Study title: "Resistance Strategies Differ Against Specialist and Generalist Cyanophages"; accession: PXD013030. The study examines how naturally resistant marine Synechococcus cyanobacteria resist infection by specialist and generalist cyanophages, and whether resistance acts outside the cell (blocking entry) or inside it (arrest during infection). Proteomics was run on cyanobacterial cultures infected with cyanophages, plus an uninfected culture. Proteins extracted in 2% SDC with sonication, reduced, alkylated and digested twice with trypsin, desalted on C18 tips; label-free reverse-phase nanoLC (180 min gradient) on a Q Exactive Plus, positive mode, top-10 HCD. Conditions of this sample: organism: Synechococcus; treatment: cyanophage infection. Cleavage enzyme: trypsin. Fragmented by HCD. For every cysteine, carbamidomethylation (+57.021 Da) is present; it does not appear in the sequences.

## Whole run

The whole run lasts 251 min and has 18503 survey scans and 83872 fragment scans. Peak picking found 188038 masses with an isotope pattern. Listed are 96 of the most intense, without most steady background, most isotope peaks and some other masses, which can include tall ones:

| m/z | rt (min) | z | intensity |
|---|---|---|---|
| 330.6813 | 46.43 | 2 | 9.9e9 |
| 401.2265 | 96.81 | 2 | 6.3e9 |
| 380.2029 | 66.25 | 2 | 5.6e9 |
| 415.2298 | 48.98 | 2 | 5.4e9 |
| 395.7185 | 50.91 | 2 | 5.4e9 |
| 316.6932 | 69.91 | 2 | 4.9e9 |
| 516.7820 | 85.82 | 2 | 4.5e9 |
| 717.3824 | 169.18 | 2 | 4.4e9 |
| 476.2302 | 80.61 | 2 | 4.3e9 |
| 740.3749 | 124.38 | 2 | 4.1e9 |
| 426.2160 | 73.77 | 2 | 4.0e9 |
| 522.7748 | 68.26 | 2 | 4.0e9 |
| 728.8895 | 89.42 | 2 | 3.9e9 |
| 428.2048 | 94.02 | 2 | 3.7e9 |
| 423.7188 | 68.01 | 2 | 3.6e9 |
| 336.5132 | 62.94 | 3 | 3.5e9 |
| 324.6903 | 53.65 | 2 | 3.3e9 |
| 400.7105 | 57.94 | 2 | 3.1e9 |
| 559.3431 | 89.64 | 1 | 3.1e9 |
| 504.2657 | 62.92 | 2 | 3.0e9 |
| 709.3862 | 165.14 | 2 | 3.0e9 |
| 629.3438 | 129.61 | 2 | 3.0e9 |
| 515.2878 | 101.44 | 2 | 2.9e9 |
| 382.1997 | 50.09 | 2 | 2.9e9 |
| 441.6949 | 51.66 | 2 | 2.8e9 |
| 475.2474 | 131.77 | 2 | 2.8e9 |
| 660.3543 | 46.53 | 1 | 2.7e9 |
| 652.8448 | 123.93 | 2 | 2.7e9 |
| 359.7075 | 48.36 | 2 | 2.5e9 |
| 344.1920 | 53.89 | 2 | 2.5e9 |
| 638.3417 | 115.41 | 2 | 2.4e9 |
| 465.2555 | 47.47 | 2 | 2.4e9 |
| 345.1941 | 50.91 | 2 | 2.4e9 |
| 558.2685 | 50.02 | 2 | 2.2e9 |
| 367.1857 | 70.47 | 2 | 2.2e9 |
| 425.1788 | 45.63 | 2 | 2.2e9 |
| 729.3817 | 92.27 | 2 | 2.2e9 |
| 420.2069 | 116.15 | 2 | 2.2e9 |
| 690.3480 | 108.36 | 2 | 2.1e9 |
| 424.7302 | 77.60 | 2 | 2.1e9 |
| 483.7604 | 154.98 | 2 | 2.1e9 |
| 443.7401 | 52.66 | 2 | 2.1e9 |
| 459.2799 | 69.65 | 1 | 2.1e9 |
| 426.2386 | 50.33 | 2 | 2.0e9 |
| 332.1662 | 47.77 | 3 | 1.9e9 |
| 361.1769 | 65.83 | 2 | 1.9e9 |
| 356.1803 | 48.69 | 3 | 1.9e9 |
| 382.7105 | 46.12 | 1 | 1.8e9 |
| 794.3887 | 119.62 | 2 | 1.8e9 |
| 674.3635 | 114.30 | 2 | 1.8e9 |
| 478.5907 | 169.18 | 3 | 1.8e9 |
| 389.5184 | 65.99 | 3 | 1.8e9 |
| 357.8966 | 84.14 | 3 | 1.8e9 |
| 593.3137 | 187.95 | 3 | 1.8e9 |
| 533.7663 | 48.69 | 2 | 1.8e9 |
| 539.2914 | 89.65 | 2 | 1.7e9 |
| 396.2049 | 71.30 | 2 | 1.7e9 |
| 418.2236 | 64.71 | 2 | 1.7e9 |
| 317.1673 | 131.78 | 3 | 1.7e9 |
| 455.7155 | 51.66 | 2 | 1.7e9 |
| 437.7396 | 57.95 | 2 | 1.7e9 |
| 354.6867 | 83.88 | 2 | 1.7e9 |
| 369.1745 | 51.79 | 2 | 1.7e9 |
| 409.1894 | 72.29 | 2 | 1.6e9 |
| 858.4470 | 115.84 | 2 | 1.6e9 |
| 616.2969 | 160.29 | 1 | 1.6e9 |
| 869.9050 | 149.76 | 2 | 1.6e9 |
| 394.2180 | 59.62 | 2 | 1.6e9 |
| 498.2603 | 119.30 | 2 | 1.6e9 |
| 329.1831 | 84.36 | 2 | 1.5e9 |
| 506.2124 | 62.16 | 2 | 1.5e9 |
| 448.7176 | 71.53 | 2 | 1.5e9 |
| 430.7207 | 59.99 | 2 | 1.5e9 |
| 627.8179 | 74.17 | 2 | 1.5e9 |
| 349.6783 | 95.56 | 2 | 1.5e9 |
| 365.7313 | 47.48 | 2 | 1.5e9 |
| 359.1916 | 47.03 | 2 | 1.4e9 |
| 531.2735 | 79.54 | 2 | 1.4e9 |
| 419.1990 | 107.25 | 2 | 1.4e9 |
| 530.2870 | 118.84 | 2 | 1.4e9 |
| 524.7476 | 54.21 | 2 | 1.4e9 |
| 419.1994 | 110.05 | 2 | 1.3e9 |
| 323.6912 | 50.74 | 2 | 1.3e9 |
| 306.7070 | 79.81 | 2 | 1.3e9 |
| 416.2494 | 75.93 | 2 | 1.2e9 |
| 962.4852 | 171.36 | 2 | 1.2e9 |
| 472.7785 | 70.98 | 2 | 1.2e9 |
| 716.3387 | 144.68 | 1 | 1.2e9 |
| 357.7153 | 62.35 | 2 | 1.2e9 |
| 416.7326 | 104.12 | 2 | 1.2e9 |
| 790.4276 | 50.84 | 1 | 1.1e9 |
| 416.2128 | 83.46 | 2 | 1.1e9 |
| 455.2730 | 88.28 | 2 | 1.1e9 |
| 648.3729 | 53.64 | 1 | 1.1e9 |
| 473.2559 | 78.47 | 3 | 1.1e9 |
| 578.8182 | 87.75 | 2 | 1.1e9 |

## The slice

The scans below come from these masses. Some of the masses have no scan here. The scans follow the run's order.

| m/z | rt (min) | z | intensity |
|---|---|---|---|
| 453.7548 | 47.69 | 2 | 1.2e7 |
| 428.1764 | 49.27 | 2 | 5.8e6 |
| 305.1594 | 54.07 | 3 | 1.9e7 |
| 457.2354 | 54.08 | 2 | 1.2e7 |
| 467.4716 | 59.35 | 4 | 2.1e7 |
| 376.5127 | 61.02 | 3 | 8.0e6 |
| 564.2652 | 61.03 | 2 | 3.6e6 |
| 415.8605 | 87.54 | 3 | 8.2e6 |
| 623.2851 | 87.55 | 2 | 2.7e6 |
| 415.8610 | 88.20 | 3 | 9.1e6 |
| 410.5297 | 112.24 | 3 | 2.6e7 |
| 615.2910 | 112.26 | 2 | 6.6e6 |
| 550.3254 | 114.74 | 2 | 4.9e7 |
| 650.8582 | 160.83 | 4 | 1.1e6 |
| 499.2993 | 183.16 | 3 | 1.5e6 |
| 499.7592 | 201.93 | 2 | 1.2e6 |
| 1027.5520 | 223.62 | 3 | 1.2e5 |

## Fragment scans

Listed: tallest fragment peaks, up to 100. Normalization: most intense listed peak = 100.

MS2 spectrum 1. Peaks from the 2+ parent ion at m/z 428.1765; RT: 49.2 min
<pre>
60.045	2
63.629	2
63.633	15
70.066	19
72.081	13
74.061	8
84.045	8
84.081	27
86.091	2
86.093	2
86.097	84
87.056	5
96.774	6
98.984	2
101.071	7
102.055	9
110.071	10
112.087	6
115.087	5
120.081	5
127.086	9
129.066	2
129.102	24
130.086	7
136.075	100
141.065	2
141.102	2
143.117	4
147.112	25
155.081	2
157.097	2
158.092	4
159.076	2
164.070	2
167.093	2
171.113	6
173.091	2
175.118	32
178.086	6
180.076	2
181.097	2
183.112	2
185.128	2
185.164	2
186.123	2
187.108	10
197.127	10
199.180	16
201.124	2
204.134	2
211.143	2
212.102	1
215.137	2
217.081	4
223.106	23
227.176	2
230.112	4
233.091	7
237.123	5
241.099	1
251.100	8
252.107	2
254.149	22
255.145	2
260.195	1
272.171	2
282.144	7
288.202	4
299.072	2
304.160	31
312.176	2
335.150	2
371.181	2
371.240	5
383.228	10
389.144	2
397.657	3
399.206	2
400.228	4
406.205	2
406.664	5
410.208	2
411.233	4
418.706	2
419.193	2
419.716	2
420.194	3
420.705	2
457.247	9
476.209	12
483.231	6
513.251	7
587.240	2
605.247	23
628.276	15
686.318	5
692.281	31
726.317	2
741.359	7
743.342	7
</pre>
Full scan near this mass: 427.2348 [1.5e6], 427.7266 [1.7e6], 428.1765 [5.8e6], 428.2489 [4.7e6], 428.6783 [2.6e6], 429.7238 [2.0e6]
Putative IDs:
1. YSEGDER	99%
Peak identities:
imm. S 60.045
imm. E-18 84.045
imm. E 102.055
imm. R-17 112.087
imm. Y 136.075
y1-17 158.092
y1 175.118
a2 223.106
b2-18 233.091
b2 251.100
y2 304.160
y4 476.209
y5-18 587.240
y5 605.247
y6 692.281

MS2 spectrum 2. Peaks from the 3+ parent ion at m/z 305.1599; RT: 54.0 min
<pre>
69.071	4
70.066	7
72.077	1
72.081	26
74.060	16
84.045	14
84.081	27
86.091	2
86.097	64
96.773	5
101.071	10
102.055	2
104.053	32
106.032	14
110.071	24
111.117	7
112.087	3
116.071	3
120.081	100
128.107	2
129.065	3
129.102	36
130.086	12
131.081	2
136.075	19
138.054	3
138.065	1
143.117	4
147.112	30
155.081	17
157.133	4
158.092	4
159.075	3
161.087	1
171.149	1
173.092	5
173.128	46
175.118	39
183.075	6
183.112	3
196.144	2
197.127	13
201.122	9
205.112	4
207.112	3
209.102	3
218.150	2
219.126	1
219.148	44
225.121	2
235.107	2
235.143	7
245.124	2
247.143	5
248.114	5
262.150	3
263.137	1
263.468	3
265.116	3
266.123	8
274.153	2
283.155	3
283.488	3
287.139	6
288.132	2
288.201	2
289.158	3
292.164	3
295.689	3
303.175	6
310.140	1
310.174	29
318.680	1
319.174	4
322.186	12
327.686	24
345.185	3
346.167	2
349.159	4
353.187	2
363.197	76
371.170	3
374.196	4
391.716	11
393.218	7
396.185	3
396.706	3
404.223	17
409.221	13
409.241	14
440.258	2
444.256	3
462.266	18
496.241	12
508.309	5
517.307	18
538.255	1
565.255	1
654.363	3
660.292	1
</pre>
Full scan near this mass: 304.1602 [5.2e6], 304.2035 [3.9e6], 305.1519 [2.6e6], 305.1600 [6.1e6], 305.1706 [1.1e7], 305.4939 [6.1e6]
Putative IDs:
1. MGAHLTQR	99%
Peak identities:
imm. T 74.060
imm. Q-17 84.045
imm. L/I 86.097
imm. Q 101.071
imm. M 104.053
imm. H 110.071
imm. R-17 112.087
y1-17 158.092
y1 175.118
int. GAH 266.123
y2 303.175
y5-18^2 318.680
y5-17^2 319.174
int. AHL 322.186
y5^2 327.686
y7^2 391.716
y3 404.223
y4 517.307
y5 654.363

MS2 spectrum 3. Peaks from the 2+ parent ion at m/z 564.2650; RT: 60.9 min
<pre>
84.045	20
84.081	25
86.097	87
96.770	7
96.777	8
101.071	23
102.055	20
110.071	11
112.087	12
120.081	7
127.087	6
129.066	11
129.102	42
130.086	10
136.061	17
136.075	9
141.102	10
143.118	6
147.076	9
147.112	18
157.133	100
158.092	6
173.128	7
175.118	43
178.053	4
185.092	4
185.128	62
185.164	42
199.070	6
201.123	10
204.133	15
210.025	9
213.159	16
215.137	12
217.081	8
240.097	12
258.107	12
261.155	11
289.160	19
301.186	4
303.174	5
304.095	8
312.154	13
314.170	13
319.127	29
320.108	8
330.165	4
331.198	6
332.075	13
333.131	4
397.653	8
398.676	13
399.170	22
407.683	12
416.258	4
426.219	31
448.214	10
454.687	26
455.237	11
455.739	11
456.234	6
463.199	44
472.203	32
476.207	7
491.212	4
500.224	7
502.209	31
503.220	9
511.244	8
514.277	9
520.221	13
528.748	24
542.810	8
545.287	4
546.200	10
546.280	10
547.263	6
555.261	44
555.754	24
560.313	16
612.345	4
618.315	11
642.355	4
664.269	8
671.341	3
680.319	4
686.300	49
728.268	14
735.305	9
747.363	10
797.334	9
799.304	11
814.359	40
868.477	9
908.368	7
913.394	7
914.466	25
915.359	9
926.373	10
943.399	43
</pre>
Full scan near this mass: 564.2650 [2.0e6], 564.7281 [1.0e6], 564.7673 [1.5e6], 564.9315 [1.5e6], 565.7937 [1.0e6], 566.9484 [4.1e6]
Putative IDs:
1. ALEQMEHNR	99%
Peak identities:
imm. E-18 84.045
imm. L/I 86.097
imm. Q 101.071
imm. E 102.055
imm. H 110.071
imm. R-17 112.087
a2 157.133
y1-17 158.092
y1 175.118
b2 185.128
int. EQ-18 240.097
int. EQ 258.107
y2 289.160
b3 314.170
y6-18^2 398.676
y6-17^2 399.170
y6^2 407.683
y3 426.219
y7-18^2 463.199
y7^2 472.203
y8^2 528.748
y4 555.261
precursor-17^2 555.754
y5 686.300
y6-17 797.334
y6 814.359
y7-17 926.373
y7 943.399

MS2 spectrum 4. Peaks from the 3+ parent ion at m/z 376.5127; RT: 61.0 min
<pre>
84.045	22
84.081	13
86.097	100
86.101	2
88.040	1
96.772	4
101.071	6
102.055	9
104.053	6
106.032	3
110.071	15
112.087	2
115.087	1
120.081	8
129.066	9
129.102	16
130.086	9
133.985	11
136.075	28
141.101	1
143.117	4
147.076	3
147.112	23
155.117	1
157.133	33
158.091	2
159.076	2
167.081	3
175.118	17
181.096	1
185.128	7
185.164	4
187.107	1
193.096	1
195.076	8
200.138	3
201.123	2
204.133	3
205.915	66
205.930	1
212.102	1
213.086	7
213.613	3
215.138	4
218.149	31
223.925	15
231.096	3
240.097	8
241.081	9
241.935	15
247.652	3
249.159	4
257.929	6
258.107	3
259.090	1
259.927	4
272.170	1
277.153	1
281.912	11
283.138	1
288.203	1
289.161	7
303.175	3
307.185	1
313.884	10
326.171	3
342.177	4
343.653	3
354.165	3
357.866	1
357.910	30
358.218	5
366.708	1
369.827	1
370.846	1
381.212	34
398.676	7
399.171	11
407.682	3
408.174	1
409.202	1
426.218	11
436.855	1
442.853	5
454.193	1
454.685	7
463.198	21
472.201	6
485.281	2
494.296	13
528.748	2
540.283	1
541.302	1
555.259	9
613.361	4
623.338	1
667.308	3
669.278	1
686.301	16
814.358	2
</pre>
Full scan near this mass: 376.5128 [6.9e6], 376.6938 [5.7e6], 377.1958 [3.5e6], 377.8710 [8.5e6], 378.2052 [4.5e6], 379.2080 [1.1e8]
Same neutral mass as scan 3, in a different charge state and at about the same time. Recurring here: that scan's y2, y3, y4, y5, y6, y6^2, y7^2 and y8^2.
Putative IDs:
1. ALEQMEHNR	99%
Peak identities:
imm. E-18 84.045
imm. L/I 86.097
imm. Q 101.071
imm. E 102.055
imm. M 104.053
imm. H 110.071
imm. R-17 112.087
a2 157.133
y1-17 158.091
y1 175.118
b2 185.128
y3^2 213.613
y2 289.161
y5^2 343.653
y6-18^2 398.676
y6-17^2 399.171
y6^2 407.682
y3 426.218
y7-18^2 463.198
y7^2 472.201
y8^2 528.748
y4 555.259
y5-17 669.278
y5 686.301
y6 814.358

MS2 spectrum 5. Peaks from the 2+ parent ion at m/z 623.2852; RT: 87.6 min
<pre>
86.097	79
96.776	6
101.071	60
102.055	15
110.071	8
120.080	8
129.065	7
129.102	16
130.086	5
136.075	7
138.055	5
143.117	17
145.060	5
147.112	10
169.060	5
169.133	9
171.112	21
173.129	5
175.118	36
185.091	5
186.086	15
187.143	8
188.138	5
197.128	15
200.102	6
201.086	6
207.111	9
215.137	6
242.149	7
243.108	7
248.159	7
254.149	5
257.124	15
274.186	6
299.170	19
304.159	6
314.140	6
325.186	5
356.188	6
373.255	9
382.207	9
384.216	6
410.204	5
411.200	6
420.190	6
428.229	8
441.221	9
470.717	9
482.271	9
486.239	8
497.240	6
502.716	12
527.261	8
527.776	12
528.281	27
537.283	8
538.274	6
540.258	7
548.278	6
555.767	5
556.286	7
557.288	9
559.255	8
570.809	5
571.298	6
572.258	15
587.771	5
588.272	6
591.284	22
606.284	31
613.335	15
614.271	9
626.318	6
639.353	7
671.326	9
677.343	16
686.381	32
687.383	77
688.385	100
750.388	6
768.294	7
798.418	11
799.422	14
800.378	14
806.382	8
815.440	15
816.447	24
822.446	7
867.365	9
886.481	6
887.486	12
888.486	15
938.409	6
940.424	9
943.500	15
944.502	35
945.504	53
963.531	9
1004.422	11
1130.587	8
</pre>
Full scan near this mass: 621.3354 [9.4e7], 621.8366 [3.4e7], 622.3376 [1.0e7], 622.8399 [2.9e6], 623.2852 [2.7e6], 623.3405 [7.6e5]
Putative IDs:
1. AGLGM(+15.99)EVMHER	99%
Peak identities:
imm. L/I 86.097
a2 101.071
imm. E 102.055
imm. H 110.071
b2 129.065
y1 175.118
b3 242.149
b4 299.170
y2 304.159
b5-64 382.207
y3 441.221
y8-64^2 470.717
y8^2 502.716
y9-64^2 527.261
y10-64^2 555.767
y9^2 559.255
y4 572.258
y10^2 587.771
y10^2 iso1 588.272
precursor-64^2 591.284
y5 671.326
y8-64 940.424
y8 1004.422

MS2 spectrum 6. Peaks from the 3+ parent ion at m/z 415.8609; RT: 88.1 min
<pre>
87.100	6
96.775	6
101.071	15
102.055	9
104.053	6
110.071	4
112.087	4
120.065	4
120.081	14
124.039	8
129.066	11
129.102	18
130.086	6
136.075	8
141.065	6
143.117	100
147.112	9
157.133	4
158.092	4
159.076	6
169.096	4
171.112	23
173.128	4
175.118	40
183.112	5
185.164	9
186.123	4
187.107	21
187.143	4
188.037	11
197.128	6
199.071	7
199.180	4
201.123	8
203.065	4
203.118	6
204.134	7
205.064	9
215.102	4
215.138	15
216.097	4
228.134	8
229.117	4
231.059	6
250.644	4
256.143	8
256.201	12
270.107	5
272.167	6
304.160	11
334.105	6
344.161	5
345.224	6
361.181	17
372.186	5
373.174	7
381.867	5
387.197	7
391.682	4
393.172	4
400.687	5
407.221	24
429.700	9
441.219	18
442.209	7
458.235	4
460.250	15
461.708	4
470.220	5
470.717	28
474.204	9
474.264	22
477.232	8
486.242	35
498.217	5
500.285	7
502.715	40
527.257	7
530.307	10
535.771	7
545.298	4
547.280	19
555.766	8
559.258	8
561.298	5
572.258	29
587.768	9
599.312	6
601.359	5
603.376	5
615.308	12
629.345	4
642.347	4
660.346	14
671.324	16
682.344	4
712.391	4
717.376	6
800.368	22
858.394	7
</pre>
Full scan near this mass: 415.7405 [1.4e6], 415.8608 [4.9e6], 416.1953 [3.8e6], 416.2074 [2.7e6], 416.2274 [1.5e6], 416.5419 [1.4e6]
Same neutral mass as scan 5, at another charge. The peaks in common include that scan's y1, y2, y3, y4, y5, y8^2, y9^2 and y10^2.
Putative IDs:
1. AGLGM(+15.99)EVMHER	99%
Peak identities:
a2 101.071
imm. E 102.055
imm. M 104.053
imm. H 110.071
imm. R-17 112.087
b2 129.066
y1-17 158.092
y1 175.118
int. GLG 228.134
y2 304.160
int. GM(+15.99)E 334.105
y9^3 373.174
y6-18^2 391.682
y6^2 400.687
y3 441.219
y7-64^2 442.209
y8-64^2 470.717
y7^2 474.204
y8^2 502.715
y9-64^2 527.257
y10-64^2 555.766
y9^2 559.258
y4 572.258
y10^2 587.768
y5 671.324
y6 800.368

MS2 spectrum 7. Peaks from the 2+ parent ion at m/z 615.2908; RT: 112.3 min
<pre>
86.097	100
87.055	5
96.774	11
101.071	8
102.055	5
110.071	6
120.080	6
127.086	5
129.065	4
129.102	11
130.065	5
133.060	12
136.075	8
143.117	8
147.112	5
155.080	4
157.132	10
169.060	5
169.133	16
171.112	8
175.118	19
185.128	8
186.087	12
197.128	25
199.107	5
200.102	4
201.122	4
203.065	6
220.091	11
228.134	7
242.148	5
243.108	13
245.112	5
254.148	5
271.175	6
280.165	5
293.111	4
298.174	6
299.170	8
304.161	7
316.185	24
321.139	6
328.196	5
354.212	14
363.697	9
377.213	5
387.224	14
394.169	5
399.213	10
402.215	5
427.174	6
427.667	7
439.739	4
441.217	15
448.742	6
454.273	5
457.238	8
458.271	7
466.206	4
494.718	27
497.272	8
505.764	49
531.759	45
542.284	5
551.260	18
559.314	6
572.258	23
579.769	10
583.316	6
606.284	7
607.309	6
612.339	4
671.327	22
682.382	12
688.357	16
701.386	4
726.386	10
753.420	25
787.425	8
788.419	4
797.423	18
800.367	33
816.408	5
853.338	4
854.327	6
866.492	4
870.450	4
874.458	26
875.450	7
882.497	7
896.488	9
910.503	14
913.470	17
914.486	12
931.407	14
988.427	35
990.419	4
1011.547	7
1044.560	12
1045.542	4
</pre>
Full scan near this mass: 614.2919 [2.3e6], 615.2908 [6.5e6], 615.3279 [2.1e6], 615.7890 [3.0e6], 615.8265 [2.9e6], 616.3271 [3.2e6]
Relative to scan 5, the neutral mass is about 15.99 Da lighter. Recurring here: that scan's b2, b3, b4, y1, y2, y3, y4 and y5. Moved by the same mass, divided by the ion's charge: that scan's y8 to 988.427, y8^2 to 494.718, y9^2 to 551.260, y10^2 to 579.769.
Putative IDs:
1. AGLGMEVMHER	99%
Peak identities:
imm. L/I 86.097
a2 101.071
imm. E 102.055
imm. H 110.071
b2 129.065
y1 175.118
int. GLG 228.134
b3 242.148
a4 271.175
b4 299.170
y2 304.161
y3 441.217
y7^2 466.206
y8^2 494.718
y9^2 551.260
y4 572.258
y10^2 579.769
precursor-18^2 606.284
y5 671.327
y6 800.367
y7 931.407
y8 988.427

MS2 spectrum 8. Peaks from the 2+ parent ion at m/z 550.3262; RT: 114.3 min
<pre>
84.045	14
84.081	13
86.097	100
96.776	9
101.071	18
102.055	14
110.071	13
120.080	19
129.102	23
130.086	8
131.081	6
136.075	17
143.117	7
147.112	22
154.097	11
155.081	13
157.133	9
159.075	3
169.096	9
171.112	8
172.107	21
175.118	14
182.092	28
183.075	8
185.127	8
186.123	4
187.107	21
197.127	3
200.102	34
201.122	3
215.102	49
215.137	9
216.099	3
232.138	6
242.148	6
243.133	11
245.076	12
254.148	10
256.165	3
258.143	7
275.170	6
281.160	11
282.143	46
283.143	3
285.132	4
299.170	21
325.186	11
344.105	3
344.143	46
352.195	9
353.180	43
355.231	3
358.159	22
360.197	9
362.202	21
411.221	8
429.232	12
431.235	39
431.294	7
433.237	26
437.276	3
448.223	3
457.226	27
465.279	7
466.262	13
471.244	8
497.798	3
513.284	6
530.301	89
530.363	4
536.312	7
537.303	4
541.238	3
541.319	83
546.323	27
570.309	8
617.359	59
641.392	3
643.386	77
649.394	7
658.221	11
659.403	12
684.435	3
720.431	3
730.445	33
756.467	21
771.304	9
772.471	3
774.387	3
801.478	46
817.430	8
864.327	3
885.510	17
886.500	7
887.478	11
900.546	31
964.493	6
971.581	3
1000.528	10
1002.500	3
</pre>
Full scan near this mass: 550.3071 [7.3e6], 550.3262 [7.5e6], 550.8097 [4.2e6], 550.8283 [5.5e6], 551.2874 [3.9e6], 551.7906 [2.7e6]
Putative IDs:
1. QAVALAIASQK	99%
Peak identities:
imm. Q-17 84.045
imm. K-17 84.081
imm. L/I 86.097
a1 101.071
y1-18 129.102
y1-17 130.086
int. AS-28 131.081
int. AV-28 143.117
y1 147.112
int. AL-28 157.133
int. AS 159.075
int. AV 171.112
a2 172.107
b2-18 182.092
b2-17 183.075
int. AL 185.127
b2 200.102
int. SQ 216.099
int. AVA 242.148
int. ALA 256.165
y2-17 258.143
y2 275.170
b3-18 281.160
b3-17 282.143
b3 299.170
b4-18 352.195
b4-17 353.180
int. AVAL 355.231
y3 362.202
y4 433.237
b5-18 465.279
b5-17 466.262
b6-18 536.312
b6-17 537.303
precursor-18^2 541.319
y5 546.323
y6 617.359
b7-18 649.394
b8-18 720.431
y7 730.445
y8 801.478
y9 900.546
y10 971.581
Further peaks fit a co-eluting peptide: VDELIVAQGR, charge 2, m/z 550.31; its peaks: y1 175.118, b2 215.102, y2 232.138, b3 344.143, y3 360.197, y4 431.235, b4 457.226, y5 530.301, b5 570.309, y6 643.386, y7 756.467, y8 885.510

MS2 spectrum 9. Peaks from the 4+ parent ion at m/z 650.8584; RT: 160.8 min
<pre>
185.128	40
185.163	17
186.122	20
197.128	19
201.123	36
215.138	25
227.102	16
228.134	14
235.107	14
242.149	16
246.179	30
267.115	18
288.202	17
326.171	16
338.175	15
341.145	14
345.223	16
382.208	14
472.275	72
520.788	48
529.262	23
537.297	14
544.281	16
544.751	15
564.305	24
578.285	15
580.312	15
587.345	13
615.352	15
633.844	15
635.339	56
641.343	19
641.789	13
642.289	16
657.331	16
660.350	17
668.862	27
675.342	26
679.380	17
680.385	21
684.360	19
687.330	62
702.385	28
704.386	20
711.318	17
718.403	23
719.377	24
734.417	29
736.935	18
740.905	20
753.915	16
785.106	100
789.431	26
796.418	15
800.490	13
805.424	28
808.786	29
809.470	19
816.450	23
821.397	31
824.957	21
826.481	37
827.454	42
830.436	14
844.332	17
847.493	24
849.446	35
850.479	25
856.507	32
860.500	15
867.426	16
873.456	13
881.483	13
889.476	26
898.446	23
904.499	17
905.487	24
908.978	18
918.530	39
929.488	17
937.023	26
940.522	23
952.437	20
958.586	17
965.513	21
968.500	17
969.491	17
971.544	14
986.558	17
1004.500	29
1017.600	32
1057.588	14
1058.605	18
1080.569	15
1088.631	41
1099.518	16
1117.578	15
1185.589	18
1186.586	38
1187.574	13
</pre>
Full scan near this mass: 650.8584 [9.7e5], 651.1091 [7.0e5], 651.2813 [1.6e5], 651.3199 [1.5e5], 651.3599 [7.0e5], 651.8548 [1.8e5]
Putative IDs:
1. AAALNMVPTTTGAAK(+114.03)AVALVYPEVK	30%
Peak identities:
a3 186.122
y2 246.179
y4 472.275
y5 635.339
y6 734.417
y13^2 736.935
y7 847.493
y8 918.530
y18^2 965.513
y9 1017.600
y20^2 1080.569
y10 1088.631

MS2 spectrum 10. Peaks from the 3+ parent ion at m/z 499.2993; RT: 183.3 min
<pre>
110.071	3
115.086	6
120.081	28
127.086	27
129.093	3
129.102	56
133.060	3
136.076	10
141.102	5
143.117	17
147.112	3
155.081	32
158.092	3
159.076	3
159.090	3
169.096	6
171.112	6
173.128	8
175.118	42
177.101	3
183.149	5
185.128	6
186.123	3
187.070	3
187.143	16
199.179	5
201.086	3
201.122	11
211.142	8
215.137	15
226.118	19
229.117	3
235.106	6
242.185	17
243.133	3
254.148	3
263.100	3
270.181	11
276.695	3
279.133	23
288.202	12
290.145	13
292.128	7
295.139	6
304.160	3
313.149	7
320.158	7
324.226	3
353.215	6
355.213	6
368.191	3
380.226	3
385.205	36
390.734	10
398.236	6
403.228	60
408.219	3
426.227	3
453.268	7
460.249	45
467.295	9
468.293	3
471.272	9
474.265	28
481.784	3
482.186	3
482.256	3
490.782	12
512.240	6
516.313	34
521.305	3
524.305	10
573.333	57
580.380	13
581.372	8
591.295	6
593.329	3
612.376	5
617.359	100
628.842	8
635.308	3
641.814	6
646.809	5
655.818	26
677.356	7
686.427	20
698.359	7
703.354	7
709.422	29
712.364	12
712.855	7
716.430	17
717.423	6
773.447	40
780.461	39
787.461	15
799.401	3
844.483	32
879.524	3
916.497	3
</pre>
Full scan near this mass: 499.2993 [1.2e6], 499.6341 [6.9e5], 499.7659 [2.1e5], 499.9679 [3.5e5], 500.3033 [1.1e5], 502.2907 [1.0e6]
Putative IDs:
1. AGKPLLEAVTLIDR	99%
Peak identities:
b3-18^2 120.081
y1-17 158.092
b4-17^2 169.096
y1 175.118
y2 290.145
int. PLL 324.226
b7^2 355.213
b8^2 390.734
y3 403.228
int. PLLE 453.268
b5 467.295
b10-18^2 481.784
y4 516.313
int. PLLEA 524.305
b6 580.380
y5 617.359
b7 709.422
y6 716.430
b8 780.461
y7 787.461
b9 879.524
y8 916.497

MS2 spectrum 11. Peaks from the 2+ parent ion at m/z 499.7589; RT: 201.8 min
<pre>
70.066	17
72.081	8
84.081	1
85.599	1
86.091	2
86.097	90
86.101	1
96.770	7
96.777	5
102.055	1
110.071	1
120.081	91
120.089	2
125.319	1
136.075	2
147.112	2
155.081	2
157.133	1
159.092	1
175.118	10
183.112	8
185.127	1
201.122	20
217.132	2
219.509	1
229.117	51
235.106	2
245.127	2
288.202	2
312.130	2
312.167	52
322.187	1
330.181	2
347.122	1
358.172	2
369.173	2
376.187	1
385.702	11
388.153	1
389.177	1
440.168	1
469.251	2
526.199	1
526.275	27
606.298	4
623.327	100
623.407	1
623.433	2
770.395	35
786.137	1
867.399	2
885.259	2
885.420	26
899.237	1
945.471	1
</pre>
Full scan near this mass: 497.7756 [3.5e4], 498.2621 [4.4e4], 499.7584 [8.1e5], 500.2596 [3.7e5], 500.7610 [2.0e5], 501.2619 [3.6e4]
Putative IDs:
1. IDFPGFFR	99%
Peak identities:
imm. P 70.066
imm. L/I 86.097
imm. F 120.081
int. PG 155.081
y1 175.118
a2 201.122
int. FP-28 217.132
b2 229.117
int. FP 245.127
y5^2 312.167
y2 322.187
b3-18 358.172
b3 376.187
y6^2 385.702
y3 469.251
y4 526.275
y5-17 606.298
y5 623.327
y6 770.395
y7 885.420

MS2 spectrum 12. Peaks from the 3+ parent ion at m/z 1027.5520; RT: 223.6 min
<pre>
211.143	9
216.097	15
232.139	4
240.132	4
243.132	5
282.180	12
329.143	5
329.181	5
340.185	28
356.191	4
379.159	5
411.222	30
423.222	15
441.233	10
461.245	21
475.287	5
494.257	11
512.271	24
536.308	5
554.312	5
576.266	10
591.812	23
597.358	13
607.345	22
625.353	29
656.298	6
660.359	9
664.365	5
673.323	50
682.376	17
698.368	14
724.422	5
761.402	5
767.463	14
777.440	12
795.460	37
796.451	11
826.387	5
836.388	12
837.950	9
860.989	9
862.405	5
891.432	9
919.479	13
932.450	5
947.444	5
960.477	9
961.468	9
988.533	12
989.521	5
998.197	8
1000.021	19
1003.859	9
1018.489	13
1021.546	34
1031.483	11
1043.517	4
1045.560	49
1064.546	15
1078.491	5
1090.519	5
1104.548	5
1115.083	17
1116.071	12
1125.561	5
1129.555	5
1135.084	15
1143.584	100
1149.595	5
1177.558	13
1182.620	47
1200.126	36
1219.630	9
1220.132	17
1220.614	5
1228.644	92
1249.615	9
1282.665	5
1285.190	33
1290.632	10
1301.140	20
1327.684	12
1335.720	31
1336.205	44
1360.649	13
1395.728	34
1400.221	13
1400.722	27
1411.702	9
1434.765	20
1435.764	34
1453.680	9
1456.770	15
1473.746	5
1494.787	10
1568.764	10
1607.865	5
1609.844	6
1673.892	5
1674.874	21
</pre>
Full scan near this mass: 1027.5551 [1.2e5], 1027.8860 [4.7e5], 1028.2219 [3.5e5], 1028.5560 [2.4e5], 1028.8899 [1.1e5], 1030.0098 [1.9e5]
Putative IDs:
1. APLETLGLGTEYDILVNVHGGGLTGQSGAIK	90%
Peak identities:
int. PL 211.143
int. QS 216.097
int. LE 243.132
b3 282.180
int. GLGT 329.181
int. PLE 340.185
b4 411.222
int. PLET 441.233
y5 475.287
b5-18 494.257
b5 512.271
int. PLETL 554.312
y13^2 591.812
a6 597.358
b6-18 607.345
b6 625.353
y7 660.359
b7-18 664.365
b7 682.376
y15^2 698.368
y8 761.402
a8 767.463
b8-18 777.440
b8 795.460
y18^2 860.989
y11 988.533
y20^2 1000.021
y30^3 1003.859
precursor-18^3 1021.546
y12 1045.560
y21^2 1064.546
y22^2 1115.083
y23-17^2 1135.084
y23^2 1143.584
y13 1182.620
y24^2 1200.126
y25-18^2 1219.630
y25-17^2 1220.132
y25^2 1228.644
y26^2 1285.190
y27^2 1335.720
b13 1360.649
y15 1395.728
y28^2 1400.221
y28^2 iso1 1400.722
y29^2 1456.770
b14 1473.746
y16 1494.787
y17 1607.865

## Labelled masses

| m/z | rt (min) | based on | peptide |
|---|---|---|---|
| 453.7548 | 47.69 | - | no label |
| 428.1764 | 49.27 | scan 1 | YSEGDER |
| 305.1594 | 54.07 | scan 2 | MGAHLTQR |
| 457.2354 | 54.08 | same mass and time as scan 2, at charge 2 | MGAHLTQR |
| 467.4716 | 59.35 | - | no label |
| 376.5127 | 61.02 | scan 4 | ALEQMEHNR |
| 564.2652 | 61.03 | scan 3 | ALEQMEHNR |
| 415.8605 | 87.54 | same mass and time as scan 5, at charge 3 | AGLGM(+15.99)EVMHER |
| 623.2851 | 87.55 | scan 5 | AGLGM(+15.99)EVMHER |
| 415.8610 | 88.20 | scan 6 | AGLGM(+15.99)EVMHER |
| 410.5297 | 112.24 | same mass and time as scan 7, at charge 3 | AGLGMEVMHER |
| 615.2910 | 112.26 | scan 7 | AGLGMEVMHER |
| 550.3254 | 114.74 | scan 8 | QAVALAIASQK |
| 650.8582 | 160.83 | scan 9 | AAALNMVPTTTGAAK(+114.03)AVALVYPEVK (only a guess) |
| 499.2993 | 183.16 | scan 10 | AGKPLLEAVTLIDR |
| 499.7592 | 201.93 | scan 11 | IDFPGFFR |
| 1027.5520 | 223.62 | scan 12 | APLETLGLGTEYDILVNVHGGGLTGQSGAIK |